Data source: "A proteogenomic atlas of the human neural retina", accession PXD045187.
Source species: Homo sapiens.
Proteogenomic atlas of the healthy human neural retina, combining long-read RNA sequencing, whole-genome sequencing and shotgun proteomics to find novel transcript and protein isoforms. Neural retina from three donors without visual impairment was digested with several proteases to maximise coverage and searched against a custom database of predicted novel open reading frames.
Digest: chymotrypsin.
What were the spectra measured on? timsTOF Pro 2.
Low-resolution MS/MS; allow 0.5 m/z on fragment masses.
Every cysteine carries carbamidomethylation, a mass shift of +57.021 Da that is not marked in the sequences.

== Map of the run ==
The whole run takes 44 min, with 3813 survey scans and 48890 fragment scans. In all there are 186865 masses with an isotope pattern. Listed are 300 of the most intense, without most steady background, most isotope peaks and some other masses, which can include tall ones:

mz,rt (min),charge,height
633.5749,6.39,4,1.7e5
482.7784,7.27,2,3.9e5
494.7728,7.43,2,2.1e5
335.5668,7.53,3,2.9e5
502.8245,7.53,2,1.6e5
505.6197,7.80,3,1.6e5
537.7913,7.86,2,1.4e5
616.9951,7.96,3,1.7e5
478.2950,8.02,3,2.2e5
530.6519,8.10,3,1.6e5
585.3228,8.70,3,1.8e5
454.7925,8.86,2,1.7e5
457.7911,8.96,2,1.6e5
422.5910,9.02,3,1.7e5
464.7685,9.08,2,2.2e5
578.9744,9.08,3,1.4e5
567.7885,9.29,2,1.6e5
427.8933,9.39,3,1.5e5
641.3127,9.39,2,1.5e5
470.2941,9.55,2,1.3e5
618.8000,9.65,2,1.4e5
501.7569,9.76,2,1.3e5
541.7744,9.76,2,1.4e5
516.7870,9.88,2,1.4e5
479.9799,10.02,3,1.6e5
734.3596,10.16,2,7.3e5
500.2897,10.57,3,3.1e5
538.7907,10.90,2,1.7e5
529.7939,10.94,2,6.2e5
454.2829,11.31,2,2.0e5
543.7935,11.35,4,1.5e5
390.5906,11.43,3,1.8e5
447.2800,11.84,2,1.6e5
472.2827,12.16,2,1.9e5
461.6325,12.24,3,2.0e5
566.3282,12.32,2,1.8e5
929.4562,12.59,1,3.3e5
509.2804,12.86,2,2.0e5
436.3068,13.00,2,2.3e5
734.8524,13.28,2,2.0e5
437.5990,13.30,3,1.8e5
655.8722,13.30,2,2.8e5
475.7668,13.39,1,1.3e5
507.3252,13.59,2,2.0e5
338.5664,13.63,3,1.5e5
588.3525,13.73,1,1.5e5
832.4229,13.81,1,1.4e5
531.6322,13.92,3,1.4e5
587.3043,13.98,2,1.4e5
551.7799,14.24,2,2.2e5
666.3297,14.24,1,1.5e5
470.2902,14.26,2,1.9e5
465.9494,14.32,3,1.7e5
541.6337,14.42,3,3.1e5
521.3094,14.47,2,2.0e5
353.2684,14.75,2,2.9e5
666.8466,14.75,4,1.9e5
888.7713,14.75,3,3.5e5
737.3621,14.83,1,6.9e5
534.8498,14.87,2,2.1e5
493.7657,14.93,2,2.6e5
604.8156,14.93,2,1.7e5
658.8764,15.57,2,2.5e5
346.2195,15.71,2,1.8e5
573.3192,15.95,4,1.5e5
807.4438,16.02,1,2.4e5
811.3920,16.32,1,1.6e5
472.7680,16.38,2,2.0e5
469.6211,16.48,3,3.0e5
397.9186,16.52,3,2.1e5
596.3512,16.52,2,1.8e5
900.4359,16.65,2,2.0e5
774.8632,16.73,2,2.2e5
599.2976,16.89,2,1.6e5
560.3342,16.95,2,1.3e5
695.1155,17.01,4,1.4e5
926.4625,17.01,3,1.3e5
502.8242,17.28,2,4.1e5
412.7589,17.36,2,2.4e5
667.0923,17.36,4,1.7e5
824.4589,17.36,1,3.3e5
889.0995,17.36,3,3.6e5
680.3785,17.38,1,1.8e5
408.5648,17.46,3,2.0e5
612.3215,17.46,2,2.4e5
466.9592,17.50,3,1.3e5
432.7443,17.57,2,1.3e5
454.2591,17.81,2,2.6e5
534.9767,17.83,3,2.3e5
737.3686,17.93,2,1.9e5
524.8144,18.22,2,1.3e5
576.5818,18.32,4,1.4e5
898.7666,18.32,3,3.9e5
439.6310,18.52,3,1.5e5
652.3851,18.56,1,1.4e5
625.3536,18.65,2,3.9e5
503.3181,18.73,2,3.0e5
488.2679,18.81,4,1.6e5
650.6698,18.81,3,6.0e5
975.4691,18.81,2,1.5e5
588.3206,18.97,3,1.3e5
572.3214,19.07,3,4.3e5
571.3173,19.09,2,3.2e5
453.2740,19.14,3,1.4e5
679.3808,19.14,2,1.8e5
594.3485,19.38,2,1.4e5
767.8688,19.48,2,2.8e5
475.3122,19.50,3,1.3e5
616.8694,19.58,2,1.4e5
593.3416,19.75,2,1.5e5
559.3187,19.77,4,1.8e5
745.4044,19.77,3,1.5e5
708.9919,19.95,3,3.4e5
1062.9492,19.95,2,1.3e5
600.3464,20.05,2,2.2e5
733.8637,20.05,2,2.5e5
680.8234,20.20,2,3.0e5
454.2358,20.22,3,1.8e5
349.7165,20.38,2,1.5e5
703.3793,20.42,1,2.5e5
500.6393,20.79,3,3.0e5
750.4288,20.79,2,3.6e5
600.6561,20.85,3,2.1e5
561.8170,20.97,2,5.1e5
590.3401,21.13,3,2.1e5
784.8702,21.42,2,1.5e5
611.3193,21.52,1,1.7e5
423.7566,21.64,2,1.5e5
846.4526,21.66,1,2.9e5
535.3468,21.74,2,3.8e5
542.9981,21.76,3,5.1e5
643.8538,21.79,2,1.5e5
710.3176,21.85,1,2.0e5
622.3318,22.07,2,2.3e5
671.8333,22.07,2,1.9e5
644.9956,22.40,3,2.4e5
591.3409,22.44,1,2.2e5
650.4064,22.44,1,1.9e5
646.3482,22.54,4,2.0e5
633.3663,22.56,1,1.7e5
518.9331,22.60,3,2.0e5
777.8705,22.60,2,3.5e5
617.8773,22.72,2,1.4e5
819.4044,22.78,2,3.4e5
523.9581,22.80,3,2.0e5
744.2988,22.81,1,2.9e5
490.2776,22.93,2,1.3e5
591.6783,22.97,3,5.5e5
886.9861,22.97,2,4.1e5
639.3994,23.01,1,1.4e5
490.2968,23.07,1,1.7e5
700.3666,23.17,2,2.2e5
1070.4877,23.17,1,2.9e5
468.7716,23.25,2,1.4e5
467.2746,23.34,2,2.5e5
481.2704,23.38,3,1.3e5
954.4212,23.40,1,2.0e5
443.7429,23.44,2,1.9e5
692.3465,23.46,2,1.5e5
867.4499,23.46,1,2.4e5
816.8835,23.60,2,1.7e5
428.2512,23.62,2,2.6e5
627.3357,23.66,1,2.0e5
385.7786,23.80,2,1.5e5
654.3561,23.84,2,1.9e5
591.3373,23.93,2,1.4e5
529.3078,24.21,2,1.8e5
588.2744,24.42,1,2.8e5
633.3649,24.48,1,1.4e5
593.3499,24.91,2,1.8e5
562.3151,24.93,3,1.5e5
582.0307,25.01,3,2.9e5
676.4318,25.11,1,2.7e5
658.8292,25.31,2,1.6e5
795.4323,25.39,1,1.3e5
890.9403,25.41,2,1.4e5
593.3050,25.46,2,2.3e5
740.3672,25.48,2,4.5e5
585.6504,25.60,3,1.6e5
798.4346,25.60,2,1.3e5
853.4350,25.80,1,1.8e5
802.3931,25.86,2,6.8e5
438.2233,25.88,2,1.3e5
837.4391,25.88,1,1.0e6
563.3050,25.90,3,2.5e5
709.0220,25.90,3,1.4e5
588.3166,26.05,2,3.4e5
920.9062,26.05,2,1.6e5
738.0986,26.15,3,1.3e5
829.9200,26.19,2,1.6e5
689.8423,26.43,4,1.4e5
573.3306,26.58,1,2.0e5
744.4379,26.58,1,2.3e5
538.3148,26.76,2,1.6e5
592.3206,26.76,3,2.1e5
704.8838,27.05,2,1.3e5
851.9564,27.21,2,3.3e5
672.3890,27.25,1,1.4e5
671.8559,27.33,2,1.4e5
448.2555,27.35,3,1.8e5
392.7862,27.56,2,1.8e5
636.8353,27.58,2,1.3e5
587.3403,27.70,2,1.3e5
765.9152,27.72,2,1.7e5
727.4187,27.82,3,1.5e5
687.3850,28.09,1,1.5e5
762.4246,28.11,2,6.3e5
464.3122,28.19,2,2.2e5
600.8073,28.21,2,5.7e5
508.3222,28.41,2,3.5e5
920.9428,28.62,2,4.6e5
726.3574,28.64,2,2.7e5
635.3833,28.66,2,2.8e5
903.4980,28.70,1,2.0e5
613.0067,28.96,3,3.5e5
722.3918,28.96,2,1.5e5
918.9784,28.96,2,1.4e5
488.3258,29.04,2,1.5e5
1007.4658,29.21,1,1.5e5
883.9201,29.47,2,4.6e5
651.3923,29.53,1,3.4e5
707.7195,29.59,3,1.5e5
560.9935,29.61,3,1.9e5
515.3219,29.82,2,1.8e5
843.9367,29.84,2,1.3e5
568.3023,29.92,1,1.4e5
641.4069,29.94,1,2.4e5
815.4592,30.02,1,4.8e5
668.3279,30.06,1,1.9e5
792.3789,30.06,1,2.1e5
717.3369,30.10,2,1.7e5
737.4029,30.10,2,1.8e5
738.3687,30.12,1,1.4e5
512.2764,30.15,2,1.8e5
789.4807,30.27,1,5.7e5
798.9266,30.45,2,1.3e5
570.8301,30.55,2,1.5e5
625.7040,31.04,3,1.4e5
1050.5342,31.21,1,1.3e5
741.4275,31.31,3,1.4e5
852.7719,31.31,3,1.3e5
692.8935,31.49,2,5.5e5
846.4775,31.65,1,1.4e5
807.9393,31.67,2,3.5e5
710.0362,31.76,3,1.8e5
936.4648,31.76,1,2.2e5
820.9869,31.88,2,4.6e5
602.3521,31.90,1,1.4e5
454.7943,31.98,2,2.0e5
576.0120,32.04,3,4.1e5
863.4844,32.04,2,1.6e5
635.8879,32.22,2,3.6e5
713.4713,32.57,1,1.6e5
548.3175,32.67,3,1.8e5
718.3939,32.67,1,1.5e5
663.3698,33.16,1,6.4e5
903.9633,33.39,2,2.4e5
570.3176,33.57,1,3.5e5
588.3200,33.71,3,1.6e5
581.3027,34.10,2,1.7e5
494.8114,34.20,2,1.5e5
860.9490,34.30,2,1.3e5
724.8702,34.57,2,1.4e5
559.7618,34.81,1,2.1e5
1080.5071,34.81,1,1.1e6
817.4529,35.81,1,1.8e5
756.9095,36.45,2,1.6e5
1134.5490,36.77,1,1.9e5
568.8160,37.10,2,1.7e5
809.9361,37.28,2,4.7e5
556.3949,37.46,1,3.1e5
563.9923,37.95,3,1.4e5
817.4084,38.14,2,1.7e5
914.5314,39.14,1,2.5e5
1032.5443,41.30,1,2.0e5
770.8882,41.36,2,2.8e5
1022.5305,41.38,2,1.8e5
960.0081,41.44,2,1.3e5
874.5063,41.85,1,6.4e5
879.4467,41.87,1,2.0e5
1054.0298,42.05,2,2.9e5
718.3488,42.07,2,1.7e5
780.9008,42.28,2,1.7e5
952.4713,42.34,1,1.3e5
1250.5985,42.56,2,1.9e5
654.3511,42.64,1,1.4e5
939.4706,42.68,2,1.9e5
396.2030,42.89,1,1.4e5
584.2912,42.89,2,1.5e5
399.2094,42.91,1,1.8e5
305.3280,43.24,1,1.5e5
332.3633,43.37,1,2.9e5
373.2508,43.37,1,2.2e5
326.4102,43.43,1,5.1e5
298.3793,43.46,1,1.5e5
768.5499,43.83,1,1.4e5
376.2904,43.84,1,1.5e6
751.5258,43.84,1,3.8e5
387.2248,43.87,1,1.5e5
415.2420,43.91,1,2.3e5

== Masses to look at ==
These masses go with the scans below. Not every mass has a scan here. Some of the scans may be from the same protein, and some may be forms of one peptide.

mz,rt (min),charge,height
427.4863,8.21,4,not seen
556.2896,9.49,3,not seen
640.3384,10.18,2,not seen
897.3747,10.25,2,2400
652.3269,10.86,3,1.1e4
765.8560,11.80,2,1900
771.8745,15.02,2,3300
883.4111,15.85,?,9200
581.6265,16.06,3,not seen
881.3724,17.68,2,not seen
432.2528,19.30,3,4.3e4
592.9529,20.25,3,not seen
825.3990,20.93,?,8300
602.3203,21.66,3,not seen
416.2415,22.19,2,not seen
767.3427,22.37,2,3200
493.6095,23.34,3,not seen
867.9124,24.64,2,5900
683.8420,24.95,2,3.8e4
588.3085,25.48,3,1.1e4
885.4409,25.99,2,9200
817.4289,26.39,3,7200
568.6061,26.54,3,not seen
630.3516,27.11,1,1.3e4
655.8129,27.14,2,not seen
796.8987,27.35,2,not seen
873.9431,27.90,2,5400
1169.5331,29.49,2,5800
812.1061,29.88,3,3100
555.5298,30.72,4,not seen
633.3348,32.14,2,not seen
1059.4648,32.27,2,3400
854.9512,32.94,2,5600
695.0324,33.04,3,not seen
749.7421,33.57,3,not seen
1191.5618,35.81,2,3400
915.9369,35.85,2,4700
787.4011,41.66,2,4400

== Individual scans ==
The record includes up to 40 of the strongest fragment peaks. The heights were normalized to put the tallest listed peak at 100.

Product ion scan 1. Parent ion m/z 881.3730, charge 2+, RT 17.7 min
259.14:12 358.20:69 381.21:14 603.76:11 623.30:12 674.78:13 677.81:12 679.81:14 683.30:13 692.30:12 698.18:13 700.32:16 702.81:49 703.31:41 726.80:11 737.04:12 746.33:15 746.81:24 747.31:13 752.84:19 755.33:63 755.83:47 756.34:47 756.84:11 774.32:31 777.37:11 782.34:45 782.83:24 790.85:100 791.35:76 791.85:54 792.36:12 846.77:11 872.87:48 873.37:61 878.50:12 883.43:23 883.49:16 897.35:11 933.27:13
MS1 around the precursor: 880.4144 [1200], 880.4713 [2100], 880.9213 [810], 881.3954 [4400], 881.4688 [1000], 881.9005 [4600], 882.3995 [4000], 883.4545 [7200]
Explained peaks:
259.14,b3
358.20,b4
381.21,y3
623.30,y5
683.30,b7-NH3
700.32,b7
702.81,y12²⁺
755.33,b14²⁺
790.85,b15²⁺
933.27,b9-H2O
Call: GSNVPNMHNGMNQQAY
Estimated confidence: strong, 90%
From: Probable ATP-dependent RNA helicase DDX5 (DDX5, P17844)

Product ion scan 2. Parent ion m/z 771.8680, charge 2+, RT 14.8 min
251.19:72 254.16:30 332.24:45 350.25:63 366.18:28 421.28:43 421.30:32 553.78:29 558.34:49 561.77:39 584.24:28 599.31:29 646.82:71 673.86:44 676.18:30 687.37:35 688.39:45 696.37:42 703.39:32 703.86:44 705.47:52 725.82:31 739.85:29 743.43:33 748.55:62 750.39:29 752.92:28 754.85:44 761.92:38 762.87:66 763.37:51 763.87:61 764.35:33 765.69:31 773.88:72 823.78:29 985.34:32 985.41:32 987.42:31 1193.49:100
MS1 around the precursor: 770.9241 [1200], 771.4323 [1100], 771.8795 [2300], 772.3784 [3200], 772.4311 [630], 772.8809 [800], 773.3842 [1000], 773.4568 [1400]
Explained peaks:
251.19,b2
332.24,b3-H2O
350.25,b3
421.28,b4
558.34,b5
561.77,y8²⁺
599.31,y4
646.82,y10²⁺
687.37,b6
696.37,y5
703.39,y11²⁺
762.87,parent-H2O²⁺
985.34,y7
1193.49,y9
Call: HLVAHECPNYFR
Estimated confidence: very strong, 99%
From: Aflatoxin B1 aldehyde reductase member 2 (AKR7A2, O43488)

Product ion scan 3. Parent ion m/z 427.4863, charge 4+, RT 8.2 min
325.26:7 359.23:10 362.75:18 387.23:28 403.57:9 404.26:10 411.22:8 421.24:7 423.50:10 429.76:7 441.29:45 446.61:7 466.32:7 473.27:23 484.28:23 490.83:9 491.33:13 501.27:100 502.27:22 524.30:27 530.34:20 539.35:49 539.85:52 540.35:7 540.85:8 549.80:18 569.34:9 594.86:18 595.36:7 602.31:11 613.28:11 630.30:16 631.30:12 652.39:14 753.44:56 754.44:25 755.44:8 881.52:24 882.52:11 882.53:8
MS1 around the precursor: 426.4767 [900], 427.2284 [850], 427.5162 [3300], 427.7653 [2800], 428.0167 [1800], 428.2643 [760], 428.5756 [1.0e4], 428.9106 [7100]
Explained peaks:
359.23,a3
387.23,b3
441.29,y7²⁺
473.27,a4
490.83,y8²⁺
501.27,b4
502.27,b4 iso1
524.30,y4
530.34,y9-H2O²⁺
539.35,y9²⁺
594.86,y10-H2O²⁺
602.31,a5
613.28,b5-NH3
630.30,b5
652.39,y5
753.44,y6
754.44,y6 iso1
881.52,y7
882.52,y7 iso1
Call: RETNEPVKTKTRTF
Estimated confidence: strong, 90%
From: X-ray repair cross-complementing protein 6 (XRCC6, P12956)

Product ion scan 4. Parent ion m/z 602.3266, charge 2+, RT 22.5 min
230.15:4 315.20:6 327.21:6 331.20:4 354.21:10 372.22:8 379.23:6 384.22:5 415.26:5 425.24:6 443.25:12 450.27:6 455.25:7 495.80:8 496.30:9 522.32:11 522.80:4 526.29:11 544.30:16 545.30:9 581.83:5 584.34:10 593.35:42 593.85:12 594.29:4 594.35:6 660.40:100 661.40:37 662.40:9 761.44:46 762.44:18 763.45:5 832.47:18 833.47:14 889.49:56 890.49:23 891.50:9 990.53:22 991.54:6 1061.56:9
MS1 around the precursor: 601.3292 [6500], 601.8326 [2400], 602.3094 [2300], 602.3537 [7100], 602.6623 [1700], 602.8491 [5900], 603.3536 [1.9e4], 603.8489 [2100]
Explained peaks:
315.20,b4
354.21,b5-H2O
372.22,b5
379.23,y3
415.26,a6
425.24,b6-H2O
443.25,b6
450.27,y4
495.80,y10²⁺
522.32,y11-H2O²⁺
526.29,b7-H2O
544.30,b7
593.35,parent-H2O²⁺
660.40,y6
661.40,y6 iso1
761.44,y7
762.44,y7 iso1
832.47,y8
889.49,y9
890.49,y9 iso1
990.53,y10
991.54,y10 iso1
1061.56,y11
Call: AAATGATPIAGRF
Estimated confidence: very strong, 99%
From: Small ribosomal subunit protein uS2 (RPSA, P08865) (or a close relative)

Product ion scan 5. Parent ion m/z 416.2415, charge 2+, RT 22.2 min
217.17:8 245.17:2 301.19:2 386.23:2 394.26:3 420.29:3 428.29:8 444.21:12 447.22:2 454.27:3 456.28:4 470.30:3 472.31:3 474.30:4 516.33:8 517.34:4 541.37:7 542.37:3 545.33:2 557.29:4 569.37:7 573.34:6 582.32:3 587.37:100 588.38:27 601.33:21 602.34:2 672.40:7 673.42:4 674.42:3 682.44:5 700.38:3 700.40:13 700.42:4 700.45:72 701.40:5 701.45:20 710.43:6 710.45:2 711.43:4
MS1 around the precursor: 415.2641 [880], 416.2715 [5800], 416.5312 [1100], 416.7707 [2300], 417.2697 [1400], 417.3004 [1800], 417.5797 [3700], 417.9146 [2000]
Explained peaks:
217.17,a2
245.17,b2
444.21,a4
454.27,b4-H2O
472.31,b4
516.33,y4
517.34,y4 iso1
569.37,y5-H2O
573.34,a5
587.37,y5
588.38,y5 iso1
601.33,b5
602.34,b5 iso1
672.40,a6
700.45,y6
701.40,y6 iso1
Call: MLAREVL
Estimated confidence: very strong, 98%
From: Small ribosomal subunit protein uS2 (RPSA, P08865) (or a close relative)

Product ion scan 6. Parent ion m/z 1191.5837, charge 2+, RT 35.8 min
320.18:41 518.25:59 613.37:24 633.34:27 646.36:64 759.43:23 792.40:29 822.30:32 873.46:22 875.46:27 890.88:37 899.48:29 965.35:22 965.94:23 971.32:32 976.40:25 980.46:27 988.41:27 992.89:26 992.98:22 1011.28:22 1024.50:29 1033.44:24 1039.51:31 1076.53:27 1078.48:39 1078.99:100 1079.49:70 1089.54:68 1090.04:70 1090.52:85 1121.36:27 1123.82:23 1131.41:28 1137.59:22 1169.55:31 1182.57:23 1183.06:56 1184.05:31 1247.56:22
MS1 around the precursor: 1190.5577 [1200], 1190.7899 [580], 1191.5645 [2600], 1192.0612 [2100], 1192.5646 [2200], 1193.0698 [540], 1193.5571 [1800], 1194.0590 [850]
Explained peaks:
518.25,y4
646.36,y5
759.43,y6
822.30,y15²⁺
873.46,y7
1078.99,y19²⁺
1089.54,b20²⁺
1137.59,b10
1182.57,parent-H2O²⁺
Call: LIYEGYEGLVEGGENIKQANW
Estimated confidence: strong, 90%
From: ATP-dependent 6-phosphofructokinase, liver type (PFKL, P17858)

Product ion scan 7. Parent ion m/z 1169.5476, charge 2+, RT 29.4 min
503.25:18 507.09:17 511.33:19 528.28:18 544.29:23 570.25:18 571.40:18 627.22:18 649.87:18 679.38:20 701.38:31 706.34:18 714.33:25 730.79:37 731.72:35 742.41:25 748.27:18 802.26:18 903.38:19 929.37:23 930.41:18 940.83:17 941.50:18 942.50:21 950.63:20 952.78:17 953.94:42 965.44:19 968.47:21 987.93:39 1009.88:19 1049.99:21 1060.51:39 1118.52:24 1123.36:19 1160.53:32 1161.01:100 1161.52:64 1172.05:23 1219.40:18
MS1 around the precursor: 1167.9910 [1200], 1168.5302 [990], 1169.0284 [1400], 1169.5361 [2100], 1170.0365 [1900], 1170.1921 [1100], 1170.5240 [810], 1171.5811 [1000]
Explained peaks: no assignments
Call: unknown

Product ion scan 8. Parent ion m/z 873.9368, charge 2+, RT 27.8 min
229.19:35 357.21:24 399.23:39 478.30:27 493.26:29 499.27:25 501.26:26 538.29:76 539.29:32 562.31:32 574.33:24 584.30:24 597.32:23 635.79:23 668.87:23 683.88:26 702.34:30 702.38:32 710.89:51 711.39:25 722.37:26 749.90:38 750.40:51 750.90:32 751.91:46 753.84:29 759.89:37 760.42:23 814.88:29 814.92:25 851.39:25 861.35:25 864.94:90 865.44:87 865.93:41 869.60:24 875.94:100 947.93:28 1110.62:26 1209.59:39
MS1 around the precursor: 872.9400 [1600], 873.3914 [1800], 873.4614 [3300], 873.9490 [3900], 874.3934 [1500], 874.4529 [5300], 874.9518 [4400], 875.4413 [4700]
Explained peaks: no assignments
Call: no confident match

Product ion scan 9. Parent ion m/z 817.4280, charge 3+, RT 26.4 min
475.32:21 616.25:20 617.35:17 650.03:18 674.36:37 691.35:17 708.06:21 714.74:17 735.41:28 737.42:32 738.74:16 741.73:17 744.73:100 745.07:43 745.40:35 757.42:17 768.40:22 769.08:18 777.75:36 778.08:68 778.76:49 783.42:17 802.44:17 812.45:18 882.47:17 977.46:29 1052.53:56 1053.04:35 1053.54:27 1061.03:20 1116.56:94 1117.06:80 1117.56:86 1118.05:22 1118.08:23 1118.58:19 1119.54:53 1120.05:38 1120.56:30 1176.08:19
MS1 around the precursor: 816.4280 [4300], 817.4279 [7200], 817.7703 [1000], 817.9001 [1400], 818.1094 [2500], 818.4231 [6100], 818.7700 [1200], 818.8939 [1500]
Explained peaks:
674.36,y6
737.42,b14²⁺
745.07,b20³⁺
778.08,b21³⁺
812.45,y7-H2O
977.46,y8
1052.53,b19²⁺
1116.56,b20²⁺
1119.54,y20²⁺
1176.08,y21²⁺
Call: VLSTPAHIQIGDIQM[Oxidation]RPTEQVT
Estimated confidence: strong, 90%
From: Dehydrogenase/reductase SDR family member 11 (DHRS11, Q6UWP2)

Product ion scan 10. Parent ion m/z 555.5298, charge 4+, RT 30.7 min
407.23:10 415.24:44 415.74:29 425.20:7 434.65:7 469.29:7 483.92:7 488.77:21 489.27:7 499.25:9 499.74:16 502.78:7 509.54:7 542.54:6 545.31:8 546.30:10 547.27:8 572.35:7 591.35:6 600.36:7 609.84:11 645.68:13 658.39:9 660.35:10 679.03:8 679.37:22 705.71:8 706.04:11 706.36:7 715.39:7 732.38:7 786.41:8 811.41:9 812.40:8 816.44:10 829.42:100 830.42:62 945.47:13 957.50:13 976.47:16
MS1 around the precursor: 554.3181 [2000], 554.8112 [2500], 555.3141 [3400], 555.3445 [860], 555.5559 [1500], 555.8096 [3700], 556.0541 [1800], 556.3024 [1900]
Explained peaks:
407.23,y9³⁺
415.24,y6²⁺
488.77,y7²⁺
545.31,y8²⁺
572.35,y4
609.84,y9²⁺
660.35,y10²⁺
679.03,y16³⁺
715.39,y5-NH3
732.38,y5
811.41,y6-H2O
829.42,y6
830.42,y6 iso1
976.47,y7
Call: NATTRQVETELFPCLRHF
Estimated confidence: very strong, 99%
From: Aflatoxin B1 aldehyde reductase member 2 (AKR7A2, O43488)

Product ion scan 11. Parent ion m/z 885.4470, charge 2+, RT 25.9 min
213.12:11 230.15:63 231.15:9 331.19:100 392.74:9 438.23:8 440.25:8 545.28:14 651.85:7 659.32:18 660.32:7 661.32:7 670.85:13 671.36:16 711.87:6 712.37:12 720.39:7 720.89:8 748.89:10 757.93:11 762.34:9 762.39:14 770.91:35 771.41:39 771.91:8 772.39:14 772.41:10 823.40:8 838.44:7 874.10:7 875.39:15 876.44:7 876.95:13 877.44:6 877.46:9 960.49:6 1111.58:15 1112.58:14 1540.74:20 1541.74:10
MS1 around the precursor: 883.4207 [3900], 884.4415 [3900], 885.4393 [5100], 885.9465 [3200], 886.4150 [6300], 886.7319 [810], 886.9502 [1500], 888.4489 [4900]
Explained peaks:
213.12,y2-NH3
230.15,y2
331.19,y3
545.28,y5
659.32,y6
660.32,y6 iso1
770.91,b14²⁺
772.39,y7
1111.58,b10
1540.74,b14
1541.74,b14 iso1
Call: VVDVDKNIDINDVTPN
Estimated confidence: strong, 90%
From: 26S proteasome regulatory subunit 8 (PSMC5, P62195)

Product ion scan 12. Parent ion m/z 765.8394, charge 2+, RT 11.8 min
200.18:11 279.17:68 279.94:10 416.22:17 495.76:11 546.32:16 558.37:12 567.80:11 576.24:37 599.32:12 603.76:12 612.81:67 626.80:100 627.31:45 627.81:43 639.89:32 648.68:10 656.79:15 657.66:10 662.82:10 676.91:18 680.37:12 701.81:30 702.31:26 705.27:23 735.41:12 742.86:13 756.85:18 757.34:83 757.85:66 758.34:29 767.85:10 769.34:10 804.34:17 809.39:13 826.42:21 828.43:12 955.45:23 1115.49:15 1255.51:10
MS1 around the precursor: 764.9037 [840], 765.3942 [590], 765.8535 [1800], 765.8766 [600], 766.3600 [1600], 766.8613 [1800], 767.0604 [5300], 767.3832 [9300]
Explained peaks:
279.17,y2
416.22,y3
558.37,b9²⁺ or y4-H2O
576.24,y4
599.32,b5
603.76,y9²⁺
626.80,b10²⁺
701.81,y11²⁺
705.27,y5
756.85,parent-H2O²⁺
804.34,y6
809.39,b7-NH3
826.42,b7
955.45,b8
1115.49,b9
Call: KPVCNQVECHPY
Estimated confidence: very strong, 99%
From: Aldo-keto reductase family 1 member C1 (AKR1C1, Q04828) (or a close relative)

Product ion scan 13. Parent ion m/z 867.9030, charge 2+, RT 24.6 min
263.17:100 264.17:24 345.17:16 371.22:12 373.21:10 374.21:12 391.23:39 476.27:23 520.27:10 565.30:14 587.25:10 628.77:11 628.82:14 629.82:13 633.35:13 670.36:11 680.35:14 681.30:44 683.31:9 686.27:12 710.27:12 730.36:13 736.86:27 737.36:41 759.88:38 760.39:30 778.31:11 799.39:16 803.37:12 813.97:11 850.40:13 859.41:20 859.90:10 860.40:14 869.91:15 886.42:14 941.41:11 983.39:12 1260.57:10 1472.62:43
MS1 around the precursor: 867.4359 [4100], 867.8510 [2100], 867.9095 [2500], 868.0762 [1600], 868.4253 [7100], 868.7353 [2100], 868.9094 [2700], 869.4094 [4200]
Explained peaks:
263.17,y2
373.21,y3-H2O
374.21,y3-NH3
391.23,y3
520.27,y4
633.35,y5
670.36,b6
736.86,b13²⁺
759.88,y13²⁺
799.39,b7
886.42,b8
1472.62,b13
Call: SEPVKEESSELEQPF
Estimated confidence: very strong, 99%
From: Scaffold attachment factor B1 (SAFB, Q15424) (or a close relative)

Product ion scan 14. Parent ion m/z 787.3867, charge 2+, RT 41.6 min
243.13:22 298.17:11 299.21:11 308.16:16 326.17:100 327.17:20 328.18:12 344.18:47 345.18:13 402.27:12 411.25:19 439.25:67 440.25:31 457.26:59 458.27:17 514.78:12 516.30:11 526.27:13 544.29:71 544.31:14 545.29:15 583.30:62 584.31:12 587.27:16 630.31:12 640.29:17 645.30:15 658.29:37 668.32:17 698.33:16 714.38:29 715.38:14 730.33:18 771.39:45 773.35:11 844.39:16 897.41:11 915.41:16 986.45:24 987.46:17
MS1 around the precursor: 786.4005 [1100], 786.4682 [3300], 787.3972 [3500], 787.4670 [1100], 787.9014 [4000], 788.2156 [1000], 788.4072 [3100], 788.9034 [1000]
Explained peaks:
243.13,b2
326.17,b3-H2O
344.18,b3
402.27,y5
439.25,b4-H2O
457.26,b4
458.27,b4 iso1
516.30,a5
526.27,b5-H2O
544.29,y7 or b5
583.30,b6-H2O or y8-H2O
714.38,b7
715.38,b7 iso1
771.39,b8
Call: [Acetyl]-AETLSGLGDSGAAGAAAL
Estimated confidence: very strong, 99%
From: Scaffold attachment factor B1 (SAFB, Q15424)

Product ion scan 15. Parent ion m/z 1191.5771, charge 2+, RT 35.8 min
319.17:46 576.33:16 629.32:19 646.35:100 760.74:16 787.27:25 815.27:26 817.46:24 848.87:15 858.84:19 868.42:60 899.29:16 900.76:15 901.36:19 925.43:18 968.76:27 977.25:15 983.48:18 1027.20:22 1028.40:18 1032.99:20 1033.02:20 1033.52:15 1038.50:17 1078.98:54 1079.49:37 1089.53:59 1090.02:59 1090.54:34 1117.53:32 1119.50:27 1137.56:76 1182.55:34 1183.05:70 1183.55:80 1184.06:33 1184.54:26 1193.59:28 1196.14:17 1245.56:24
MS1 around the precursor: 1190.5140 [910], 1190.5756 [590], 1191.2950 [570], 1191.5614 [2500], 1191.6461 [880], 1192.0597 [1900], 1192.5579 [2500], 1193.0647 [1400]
Same precursor as scan 6 and at about the same time. The peaks in common include scan 6's b10, b20²⁺, y5 and y19²⁺.
Explained peaks:
319.17,y2
576.33,b5
629.32,y5-NH3
646.35,y5
868.42,b7
925.43,b8
1038.50,b9
1078.98,y19²⁺
1089.53,b20²⁺
1119.50,b10-H2O
1137.56,b10
1183.05,parent-H2O²⁺
1183.55,parent-NH3²⁺
1245.56,y11
Call: LIYEGYEGLVEGGENIKQANW
Estimated confidence: strong, 90%
From: ATP-dependent 6-phosphofructokinase, liver type (PFKL, P17858)

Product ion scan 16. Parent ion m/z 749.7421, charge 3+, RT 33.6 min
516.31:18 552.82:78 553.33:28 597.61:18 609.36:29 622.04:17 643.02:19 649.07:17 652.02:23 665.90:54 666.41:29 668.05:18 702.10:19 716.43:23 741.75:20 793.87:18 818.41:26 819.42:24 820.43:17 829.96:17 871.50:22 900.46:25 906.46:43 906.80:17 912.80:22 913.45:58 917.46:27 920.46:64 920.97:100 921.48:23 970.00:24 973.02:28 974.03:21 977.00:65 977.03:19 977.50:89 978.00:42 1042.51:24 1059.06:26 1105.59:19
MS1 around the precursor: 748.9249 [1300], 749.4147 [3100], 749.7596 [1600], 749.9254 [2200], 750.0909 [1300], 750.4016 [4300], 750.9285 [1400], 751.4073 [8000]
Explained peaks:
552.82,b9²⁺
609.36,b10²⁺
665.90,b11²⁺
716.43,b6-H2O
818.41,y7
829.96,b14²⁺
900.46,y8-NH3
917.46,y8
1042.51,y18²⁺
1059.06,b18²⁺
Call: YLSKIEELQLIVNDKSQNL
Estimated confidence: strong, 90%
From: 26S proteasome regulatory subunit 8 (PSMC5, P62195)

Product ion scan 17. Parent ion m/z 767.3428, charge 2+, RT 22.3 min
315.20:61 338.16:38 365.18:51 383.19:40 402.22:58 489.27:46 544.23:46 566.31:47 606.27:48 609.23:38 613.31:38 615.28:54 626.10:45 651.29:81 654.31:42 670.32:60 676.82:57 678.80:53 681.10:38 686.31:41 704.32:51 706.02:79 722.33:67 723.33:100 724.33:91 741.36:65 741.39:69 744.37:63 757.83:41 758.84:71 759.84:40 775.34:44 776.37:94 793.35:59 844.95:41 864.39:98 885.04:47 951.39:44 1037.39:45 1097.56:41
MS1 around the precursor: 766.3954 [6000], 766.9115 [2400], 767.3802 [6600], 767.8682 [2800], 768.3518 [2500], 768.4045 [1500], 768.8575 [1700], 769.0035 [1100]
Explained peaks:
338.16,b3
383.19,y3
651.29,b7
670.32,y6
704.32,b8-H2O
722.33,b8
741.39,y7
775.34,b9-H2O
793.35,b9
864.39,b10
951.39,b11
Call: SSYGGQAAAASSLNSY
Estimated confidence: strong, 90%
From: RNA-binding protein 14 (RBM14, Q96PK6)

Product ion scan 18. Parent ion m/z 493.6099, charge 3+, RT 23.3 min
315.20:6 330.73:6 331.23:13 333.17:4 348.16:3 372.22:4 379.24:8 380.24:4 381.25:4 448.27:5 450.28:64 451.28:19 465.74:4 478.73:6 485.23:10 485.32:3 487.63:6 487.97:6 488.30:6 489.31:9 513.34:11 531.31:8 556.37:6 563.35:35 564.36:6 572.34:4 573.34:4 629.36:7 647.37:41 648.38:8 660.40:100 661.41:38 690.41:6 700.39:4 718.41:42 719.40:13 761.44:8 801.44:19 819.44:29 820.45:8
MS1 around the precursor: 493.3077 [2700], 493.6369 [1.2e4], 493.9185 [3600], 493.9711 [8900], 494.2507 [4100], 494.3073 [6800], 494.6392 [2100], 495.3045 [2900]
Compared with scan 4, this peptide measures about 275.17 Da heavier. The peaks in common include that scan's y3, y4, y6 and y7. Shifted by that mass: that scan's b5 to 647.37 (b7 here), b6 to 718.41 (b8 here), b7 to 819.44 (b9 here).
Explained peaks:
330.73,y6²⁺
379.24,y3
450.28,y4
451.28,y4 iso1
489.31,b5
531.31,y11²⁺
563.35,y5
564.36,y5 iso1
572.34,b6-H2O
629.36,b7-H2O
647.37,b7
648.38,b7 iso1
660.40,y6
661.41,y6 iso1
700.39,b8-H2O
718.41,b8
719.40,b8 iso1
761.44,y7
801.44,b9-H2O
819.44,b9
820.45,b9 iso1
Call: KFAAATGATPIAGRF
Estimated confidence: very strong, 99%
From: Small ribosomal subunit protein uS2 (RPSA, P08865) (or a close relative)

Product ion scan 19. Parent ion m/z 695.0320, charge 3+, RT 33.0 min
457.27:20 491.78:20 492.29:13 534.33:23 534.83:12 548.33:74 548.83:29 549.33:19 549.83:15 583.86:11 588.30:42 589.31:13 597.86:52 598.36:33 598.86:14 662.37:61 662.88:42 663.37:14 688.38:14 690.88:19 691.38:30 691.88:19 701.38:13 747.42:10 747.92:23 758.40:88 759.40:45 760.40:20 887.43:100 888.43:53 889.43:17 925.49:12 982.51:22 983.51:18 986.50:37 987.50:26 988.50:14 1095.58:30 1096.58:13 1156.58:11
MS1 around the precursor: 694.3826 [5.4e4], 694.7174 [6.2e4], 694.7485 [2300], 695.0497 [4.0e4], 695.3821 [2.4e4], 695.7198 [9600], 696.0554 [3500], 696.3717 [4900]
Explained peaks:
457.27,b4
598.36,b17³⁺ or y11²⁺
758.40,y6 or b7
887.43,b8
888.43,b8 iso1
Call: DVLELSTEPGRGAPQKLCL
Estimated confidence: strong, 90%
Next best: LIHPSTGLIYTQPWASLDA (very weak, 5%)
From: Pleckstrin homology domain-containing family H member 3 (PLEKHH3, Q7Z736)

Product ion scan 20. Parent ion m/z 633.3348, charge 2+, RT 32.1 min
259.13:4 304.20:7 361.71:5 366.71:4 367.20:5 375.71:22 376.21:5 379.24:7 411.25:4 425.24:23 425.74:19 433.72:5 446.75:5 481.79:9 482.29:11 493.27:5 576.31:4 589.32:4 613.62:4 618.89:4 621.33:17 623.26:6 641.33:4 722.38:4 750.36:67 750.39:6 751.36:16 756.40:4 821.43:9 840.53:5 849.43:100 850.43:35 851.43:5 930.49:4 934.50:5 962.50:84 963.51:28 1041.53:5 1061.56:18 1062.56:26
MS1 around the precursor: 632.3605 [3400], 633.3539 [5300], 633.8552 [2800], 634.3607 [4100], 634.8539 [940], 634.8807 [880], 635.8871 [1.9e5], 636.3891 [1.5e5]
Explained peaks:
304.20,y2
375.71,b7²⁺
379.24,b4
425.24,b8²⁺
481.79,b9²⁺
493.27,b5
621.33,b6
722.38,a7
750.36,b7
756.40,y6-NH3
821.43,a8
849.43,b8
850.43,b8 iso1
934.50,a9
962.50,b9
963.51,b9 iso1
1061.56,b10
Call: HGLANQEVLVW
Estimated confidence: very strong, 99%
From: Citrate synthase, mitochondrial (CS, O75390)

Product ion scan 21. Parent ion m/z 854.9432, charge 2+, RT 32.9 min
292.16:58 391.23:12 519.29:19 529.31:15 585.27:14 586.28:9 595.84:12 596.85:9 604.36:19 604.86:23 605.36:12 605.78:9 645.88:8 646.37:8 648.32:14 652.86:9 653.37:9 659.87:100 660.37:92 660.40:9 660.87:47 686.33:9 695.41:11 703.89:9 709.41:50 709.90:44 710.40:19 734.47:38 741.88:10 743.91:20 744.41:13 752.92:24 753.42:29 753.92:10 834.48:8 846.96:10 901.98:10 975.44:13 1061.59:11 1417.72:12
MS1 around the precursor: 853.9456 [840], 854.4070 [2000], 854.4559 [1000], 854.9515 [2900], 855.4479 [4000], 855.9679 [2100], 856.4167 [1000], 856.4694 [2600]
Explained peaks:
292.16,y2
391.23,y3
519.29,y4
595.84,b11²⁺
604.36,b6-NH3 or y10-H2O²⁺
648.32,y5
659.87,b12²⁺
709.41,b13²⁺
734.47,b7
741.88,y13²⁺
752.92,b14²⁺
975.44,y8
1061.59,b10
1417.72,b13
Call: LLVTGHIPTEEQVSW
Estimated confidence: very strong, 99%
From: Citrate synthase, mitochondrial (CS, O75390)

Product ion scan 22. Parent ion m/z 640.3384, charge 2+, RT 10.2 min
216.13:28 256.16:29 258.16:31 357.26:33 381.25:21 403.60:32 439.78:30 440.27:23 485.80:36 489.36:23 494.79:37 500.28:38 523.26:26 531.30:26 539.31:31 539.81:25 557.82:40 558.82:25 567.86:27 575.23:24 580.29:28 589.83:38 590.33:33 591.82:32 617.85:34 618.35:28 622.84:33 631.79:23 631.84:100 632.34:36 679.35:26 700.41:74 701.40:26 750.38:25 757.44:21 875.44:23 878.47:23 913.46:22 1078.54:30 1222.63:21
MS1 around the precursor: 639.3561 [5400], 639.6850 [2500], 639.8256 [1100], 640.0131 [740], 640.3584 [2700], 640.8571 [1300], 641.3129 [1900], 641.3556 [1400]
Explained peaks:
256.16,b3-H2O
439.78,y8²⁺
523.26,y4
539.31,y10²⁺
557.82,b11²⁺
580.29,y5
589.83,y11²⁺
679.35,y6
700.41,b7
701.40,b7 iso1
750.38,y7
757.44,b8
878.47,y8
Call: TTAQKAVGKDNF
Estimated confidence: strong, 90%
From: Dihydropyrimidinase-related protein 4 (DPYSL4, O14531)

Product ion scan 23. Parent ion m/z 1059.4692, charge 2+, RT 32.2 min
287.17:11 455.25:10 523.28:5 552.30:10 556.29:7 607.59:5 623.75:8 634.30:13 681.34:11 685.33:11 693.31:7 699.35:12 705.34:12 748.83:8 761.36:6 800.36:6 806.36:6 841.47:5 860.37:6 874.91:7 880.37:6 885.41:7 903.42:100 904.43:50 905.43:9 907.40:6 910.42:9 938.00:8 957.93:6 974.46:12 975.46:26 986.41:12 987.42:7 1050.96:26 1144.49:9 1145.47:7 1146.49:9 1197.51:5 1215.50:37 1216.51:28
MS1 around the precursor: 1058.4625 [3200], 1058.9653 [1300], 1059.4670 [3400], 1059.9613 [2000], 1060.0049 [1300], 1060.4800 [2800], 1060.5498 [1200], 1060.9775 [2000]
Explained peaks:
287.17,b3
455.25,b5
556.29,b6
634.30,y5
685.33,b7
705.34,y6
800.36,b8
806.36,y7
885.41,y8-H2O
903.42,y8
904.43,y8 iso1
974.46,y9
986.41,b9
987.42,b9 iso1
1144.49,b11
1145.47,b11 iso1
1197.51,b12-H2O
1215.50,b12
1216.51,b12 iso1
Call: SAQPATEDWSAAPTAQATEW
Estimated confidence: very strong, 99%
From: Small ribosomal subunit protein uS2 (RPSA, P08865) (or a close relative)

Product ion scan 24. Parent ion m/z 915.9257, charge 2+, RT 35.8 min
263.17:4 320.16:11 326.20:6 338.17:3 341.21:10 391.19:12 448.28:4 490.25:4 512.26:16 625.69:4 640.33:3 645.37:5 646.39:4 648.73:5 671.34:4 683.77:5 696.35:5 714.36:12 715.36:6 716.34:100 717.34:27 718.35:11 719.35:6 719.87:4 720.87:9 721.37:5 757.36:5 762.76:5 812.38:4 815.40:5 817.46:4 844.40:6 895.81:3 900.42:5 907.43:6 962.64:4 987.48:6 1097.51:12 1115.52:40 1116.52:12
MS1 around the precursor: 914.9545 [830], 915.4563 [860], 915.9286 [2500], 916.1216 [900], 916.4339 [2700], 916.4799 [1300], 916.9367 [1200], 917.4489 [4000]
Explained peaks:
320.16,y2
341.21,b4
391.19,y3
490.25,y4
696.35,b7-H2O
714.36,b7
715.36,b7 iso1
716.34,y6
717.34,y6 iso1
815.40,b8
844.40,y7
987.48,b10
1097.51,b11-H2O
1115.52,b11
1116.52,b11 iso1
Call: TAPAPEFTATQPEVADW
Estimated confidence: very strong, 99%
From: Small ribosomal subunit protein uS2 (RPSA, P08865)

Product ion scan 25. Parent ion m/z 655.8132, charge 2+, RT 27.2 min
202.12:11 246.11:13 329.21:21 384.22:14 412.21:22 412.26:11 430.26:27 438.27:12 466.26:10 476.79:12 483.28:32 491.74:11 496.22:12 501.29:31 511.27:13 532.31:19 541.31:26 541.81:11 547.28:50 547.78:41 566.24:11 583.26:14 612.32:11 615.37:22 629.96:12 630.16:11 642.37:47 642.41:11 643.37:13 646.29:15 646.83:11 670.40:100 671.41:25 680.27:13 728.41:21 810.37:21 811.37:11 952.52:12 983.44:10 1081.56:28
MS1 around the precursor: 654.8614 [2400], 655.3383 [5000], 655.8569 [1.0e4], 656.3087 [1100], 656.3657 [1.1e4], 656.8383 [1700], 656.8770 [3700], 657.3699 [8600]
Explained peaks:
202.12,a3
329.21,b4
412.21,b5-H2O
430.26,b5
483.28,b6-H2O
496.22,y4
501.29,b6
566.24,y5-NH3
583.26,y5
646.83,parent-H2O²⁺
680.27,y6-NH3
728.41,b8
810.37,y7
811.37,y7 iso1
1081.56,y10
Call: SAAVTALNSESNF
Estimated confidence: very strong, 99%
From: Citrate synthase, mitochondrial (CS, O75390)

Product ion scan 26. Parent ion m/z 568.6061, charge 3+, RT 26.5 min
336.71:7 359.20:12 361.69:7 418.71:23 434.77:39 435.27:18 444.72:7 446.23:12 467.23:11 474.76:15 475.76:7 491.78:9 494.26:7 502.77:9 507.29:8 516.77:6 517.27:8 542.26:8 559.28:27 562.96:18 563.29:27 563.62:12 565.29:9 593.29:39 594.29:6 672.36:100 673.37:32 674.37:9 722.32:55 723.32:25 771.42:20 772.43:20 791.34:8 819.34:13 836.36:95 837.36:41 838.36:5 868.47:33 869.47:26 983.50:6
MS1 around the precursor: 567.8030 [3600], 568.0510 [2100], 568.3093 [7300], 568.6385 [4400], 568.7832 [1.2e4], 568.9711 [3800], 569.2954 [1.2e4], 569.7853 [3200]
Explained peaks:
336.71,y5²⁺
359.20,b3
361.69,b6²⁺
418.71,b7²⁺
434.77,y7²⁺
446.23,b4
467.23,b8²⁺
491.78,y8²⁺
516.77,b9²⁺
542.26,y4-NH3
559.28,y4
562.96,parent-H2O³⁺
565.29,a5
593.29,b5
594.29,b5 iso1
672.36,y5
722.32,b6
723.32,b6 iso1
771.42,y6
819.34,b7-NH3
836.36,b7
837.36,b7 iso1
868.47,y7
Call: RSDSFENPVLQQHF
Estimated confidence: very strong, 99%
From: X-ray repair cross-complementing protein 6 (XRCC6, P12956)

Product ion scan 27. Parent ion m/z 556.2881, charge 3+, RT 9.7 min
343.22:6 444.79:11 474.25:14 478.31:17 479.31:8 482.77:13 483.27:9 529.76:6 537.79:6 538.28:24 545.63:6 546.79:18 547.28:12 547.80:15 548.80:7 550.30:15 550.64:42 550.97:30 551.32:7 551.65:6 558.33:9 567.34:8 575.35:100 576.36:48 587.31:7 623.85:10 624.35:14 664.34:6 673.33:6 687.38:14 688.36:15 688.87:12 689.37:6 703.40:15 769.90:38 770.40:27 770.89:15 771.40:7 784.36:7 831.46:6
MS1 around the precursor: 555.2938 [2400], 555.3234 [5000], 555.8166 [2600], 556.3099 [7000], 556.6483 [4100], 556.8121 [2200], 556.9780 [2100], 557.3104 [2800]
Explained peaks:
444.79,y8²⁺
478.31,y4
482.77,b8²⁺
537.79,b9-H2O²⁺
546.79,b9²⁺
550.64,parent-H2O³⁺
558.33,y5-NH3
575.35,y5
576.36,y5 iso1
623.85,y11²⁺
664.34,b5
673.33,b12²⁺
688.36,y12²⁺
703.40,y6
769.90,y13²⁺
831.46,y7
Call: KYEDKDGKQPVGRF
Estimated confidence: very strong, 99%
From: Aflatoxin B1 aldehyde reductase member 2 (AKR7A2, O43488) (or a close relative)

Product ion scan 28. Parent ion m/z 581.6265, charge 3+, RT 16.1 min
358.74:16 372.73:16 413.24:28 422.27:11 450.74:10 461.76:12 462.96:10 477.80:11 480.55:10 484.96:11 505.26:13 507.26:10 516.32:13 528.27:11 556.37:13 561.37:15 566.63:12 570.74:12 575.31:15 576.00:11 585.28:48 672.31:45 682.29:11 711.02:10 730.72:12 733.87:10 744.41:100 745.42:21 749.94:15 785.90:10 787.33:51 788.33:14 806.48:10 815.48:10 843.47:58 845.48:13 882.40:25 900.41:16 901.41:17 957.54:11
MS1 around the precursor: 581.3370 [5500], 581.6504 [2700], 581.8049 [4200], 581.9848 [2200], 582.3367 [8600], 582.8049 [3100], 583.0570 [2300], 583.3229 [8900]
Explained peaks:
372.73,b8²⁺
413.24,y4
422.27,b9²⁺
450.74,y9²⁺
528.27,y5
585.28,y6
672.31,y7
744.41,b8
745.42,b8 iso1
787.33,y8
788.33,y8 iso1
843.47,b9
900.41,y9
Call: ASGRTTGIVLDSGDGVTH
Estimated confidence: moderate, 80%
Next best: ATGRTTGVVLDSGDGVTH (very weak, 10%)
From: Actin, alpha skeletal muscle (ACTA1, P68133) (or a close relative), if the peptide is right

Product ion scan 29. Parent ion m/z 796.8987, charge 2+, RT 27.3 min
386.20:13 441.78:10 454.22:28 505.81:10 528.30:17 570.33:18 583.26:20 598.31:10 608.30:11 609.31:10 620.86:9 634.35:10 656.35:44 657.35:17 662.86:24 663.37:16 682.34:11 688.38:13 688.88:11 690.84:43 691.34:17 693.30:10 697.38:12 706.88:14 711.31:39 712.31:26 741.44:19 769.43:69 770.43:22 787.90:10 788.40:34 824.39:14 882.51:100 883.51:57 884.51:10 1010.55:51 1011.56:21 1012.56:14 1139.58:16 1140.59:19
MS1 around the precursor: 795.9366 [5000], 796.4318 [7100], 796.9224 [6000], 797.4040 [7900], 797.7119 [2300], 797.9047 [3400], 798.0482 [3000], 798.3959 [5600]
Explained peaks:
441.78,b7²⁺
454.22,y4
505.81,b8²⁺
528.30,b4
570.33,b9²⁺
583.26,y5
634.35,b10²⁺
656.35,b5
657.35,b5 iso1
662.86,b11²⁺
693.30,y6-H2O
711.31,y6
741.44,a6
769.43,b6
770.43,b6 iso1
787.90,parent-H2O²⁺
824.39,y7
882.51,b7
883.51,b7 iso1
1010.55,b8
1011.56,b8 iso1
1139.58,b9
Call: REELQLLQEQGSY
Estimated confidence: very strong, 99%
From: 26S proteasome regulatory subunit 8 (PSMC5, P62195)

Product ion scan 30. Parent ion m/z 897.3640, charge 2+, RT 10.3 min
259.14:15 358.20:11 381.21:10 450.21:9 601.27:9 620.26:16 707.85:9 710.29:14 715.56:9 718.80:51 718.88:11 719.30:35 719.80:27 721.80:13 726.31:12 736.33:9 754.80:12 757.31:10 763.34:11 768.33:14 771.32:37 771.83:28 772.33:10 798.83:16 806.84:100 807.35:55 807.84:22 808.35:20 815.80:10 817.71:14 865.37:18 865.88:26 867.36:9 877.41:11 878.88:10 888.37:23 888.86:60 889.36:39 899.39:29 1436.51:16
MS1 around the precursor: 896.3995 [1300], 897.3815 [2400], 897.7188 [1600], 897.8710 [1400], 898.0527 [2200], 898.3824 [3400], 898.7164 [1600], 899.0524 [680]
Compared with scan 1, this peptide measures about 31.98 Da heavier. Recurring here: scan 1's b3, b4 and y3. Moved by the same mass, divided by the ion's charge: that scan's b14²⁺ to 771.32, b15²⁺ to 806.84, y12²⁺ to 718.80.
Explained peaks:
259.14,b3
358.20,b4
381.21,y3
718.80,y12²⁺
768.33,y13²⁺
771.32,b14²⁺
806.84,b15²⁺
888.37,parent-H2O²⁺
1436.51,y12
Call: GSNVPNM[Oxidation]HNGM[Oxidation]NQQAY
Estimated confidence: strong, 90%
From: Probable ATP-dependent RNA helicase DDX5 (DDX5, P17844)

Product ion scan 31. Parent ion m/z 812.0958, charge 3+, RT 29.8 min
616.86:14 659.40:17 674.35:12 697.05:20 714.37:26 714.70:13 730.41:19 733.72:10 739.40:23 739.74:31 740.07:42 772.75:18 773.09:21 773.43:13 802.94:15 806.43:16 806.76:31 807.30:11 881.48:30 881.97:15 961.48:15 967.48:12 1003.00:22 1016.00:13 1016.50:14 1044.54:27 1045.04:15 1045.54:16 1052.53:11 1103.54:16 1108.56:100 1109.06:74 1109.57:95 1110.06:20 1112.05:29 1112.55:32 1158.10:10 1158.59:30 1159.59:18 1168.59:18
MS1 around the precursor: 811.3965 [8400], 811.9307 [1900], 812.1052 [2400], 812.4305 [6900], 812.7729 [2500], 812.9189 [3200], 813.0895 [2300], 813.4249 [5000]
Against scan 9, the neutral mass is about 16.00 Da lighter. The peaks in common include scan 9's y6. Moved by the same mass, divided by the ion's charge: scan 9's b19²⁺ to 1044.54, b20²⁺ to 1108.56, b20³⁺ to 739.74, y8 to 961.48.
Explained peaks:
659.40,y11²⁺
674.35,y6
739.74,b20³⁺
802.94,b15²⁺
806.43,parent-H2O³⁺
961.48,y8
1044.54,b19²⁺
1108.56,b20²⁺
1112.05,y20²⁺
1158.59,b21²⁺
1168.59,y21²⁺
Call: VLSTPAHIQIGDIQMRPTEQVT
Estimated confidence: strong, 90%
From: Dehydrogenase/reductase SDR family member 11 (DHRS11, Q6UWP2)

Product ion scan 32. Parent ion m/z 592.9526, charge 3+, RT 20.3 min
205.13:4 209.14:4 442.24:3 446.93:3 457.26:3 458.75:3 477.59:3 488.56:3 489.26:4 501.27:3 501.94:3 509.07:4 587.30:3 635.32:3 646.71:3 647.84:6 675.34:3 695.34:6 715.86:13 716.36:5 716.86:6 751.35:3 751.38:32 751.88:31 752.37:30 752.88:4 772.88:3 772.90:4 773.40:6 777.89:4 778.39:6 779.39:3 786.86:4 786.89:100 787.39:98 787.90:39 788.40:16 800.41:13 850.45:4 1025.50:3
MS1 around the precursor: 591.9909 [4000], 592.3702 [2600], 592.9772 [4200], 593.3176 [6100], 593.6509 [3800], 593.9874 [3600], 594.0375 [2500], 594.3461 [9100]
Explained peaks:
205.13,y1
209.14,b2
489.26,b9²⁺
695.34,b6
715.86,b13²⁺
751.38,b14²⁺
777.89,b15-H2O²⁺
786.89,b15²⁺
800.41,y7
1025.50,y9
Call: HAPLEM[Oxidation]GPQPRAEAAW
Estimated confidence: strong, 90%
From: S-arrestin (SAG, P10523)

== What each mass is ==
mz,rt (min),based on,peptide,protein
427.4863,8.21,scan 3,RETNEPVKTKTRTF,XRCC6
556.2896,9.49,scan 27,KYEDKDGKQPVGRF,AKR7A2 (or a close relative)
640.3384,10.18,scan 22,TTAQKAVGKDNF,DPYSL4
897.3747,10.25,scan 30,GSNVPNM[Oxidation]HNGM[Oxidation]NQQAY,DDX5
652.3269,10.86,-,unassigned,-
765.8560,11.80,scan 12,KPVCNQVECHPY,AKR1C1 (or a close relative)
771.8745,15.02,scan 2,HLVAHECPNYFR,AKR7A2
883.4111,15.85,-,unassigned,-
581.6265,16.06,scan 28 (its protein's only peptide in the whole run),ASGRTTGIVLDSGDGVTH (uncertain),"ACTA1 (or a close relative), if the peptide is right (rests on one peptide)"
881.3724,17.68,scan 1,GSNVPNMHNGMNQQAY,DDX5
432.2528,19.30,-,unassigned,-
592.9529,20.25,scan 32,HAPLEM[Oxidation]GPQPRAEAAW,SAG
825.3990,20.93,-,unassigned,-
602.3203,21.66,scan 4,AAATGATPIAGRF,RPSA (or a close relative)
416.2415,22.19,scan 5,MLAREVL,RPSA (or a close relative)
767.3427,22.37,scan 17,SSYGGQAAAASSLNSY,RBM14
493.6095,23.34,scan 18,KFAAATGATPIAGRF,RPSA (or a close relative)
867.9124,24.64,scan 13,SEPVKEESSELEQPF,SAFB (or a close relative)
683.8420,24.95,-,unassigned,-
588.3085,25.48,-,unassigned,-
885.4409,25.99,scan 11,VVDVDKNIDINDVTPN,PSMC5
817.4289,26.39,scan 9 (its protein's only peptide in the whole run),VLSTPAHIQIGDIQM[Oxidation]RPTEQVT,DHRS11 (rests on one peptide)
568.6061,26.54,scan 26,RSDSFENPVLQQHF,XRCC6
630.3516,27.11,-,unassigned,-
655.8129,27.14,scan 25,SAAVTALNSESNF,CS
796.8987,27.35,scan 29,REELQLLQEQGSY,PSMC5
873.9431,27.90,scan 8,unassigned,-
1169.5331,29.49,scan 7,unassigned,-
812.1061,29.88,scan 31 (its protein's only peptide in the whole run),VLSTPAHIQIGDIQMRPTEQVT,DHRS11 (rests on one peptide)
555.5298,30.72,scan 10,NATTRQVETELFPCLRHF,AKR7A2
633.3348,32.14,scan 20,HGLANQEVLVW,CS
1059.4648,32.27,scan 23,SAQPATEDWSAAPTAQATEW,RPSA (or a close relative)
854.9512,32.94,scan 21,LLVTGHIPTEEQVSW,CS
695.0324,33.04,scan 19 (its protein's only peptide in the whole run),DVLELSTEPGRGAPQKLCL,PLEKHH3 (rests on one peptide)
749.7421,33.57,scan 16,YLSKIEELQLIVNDKSQNL,PSMC5
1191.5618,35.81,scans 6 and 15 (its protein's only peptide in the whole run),LIYEGYEGLVEGGENIKQANW,PFKL (rests on one peptide)
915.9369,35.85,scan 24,TAPAPEFTATQPEVADW,RPSA
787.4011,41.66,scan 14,[Acetyl]-AETLSGLGDSGAAGAAAL,SAFB

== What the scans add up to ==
- Scans 2, 10 and 27: 3 peptides of Aflatoxin B1 aldehyde reductase member 2 (AKR7A2, O43488). These scans cover residues 201-218, 238-251 and 348-359 of its 359 residues. 1 of the peptides could also come from a close relative.
- Scans 3 and 26: 2 peptides of X-ray repair cross-complementing protein 6 (XRCC6, P12956). These scans cover residues 290-303 and 474-487 of its 609 residues.
- Scans 4, 5, 18, 23 and 24: 5 peptides of Small ribosomal subunit protein uS2 (RPSA, P08865). These scans cover residues 89-103, 177-183, 232-248 and 268-287 of its 295 residues. 4 of the peptides could also come from a close relative.
- Scans 11, 16 and 29: 3 peptides of 26S proteasome regulatory subunit 8 (PSMC5, P62195). These scans cover residues 24-42, 60-72 and 96-111 of its 406 residues.
- Scans 13 and 14: 2 peptides of Scaffold attachment factor B1 (SAFB, Q15424). These scans cover residues 2-19 and 227-241 of its 915 residues. 1 of the peptides could also come from a close relative.
- Scans 20, 21 and 25: 3 peptides of Citrate synthase, mitochondrial (CS, O75390). These scans cover residues 122-136, 169-181 and 301-311 of its 466 residues.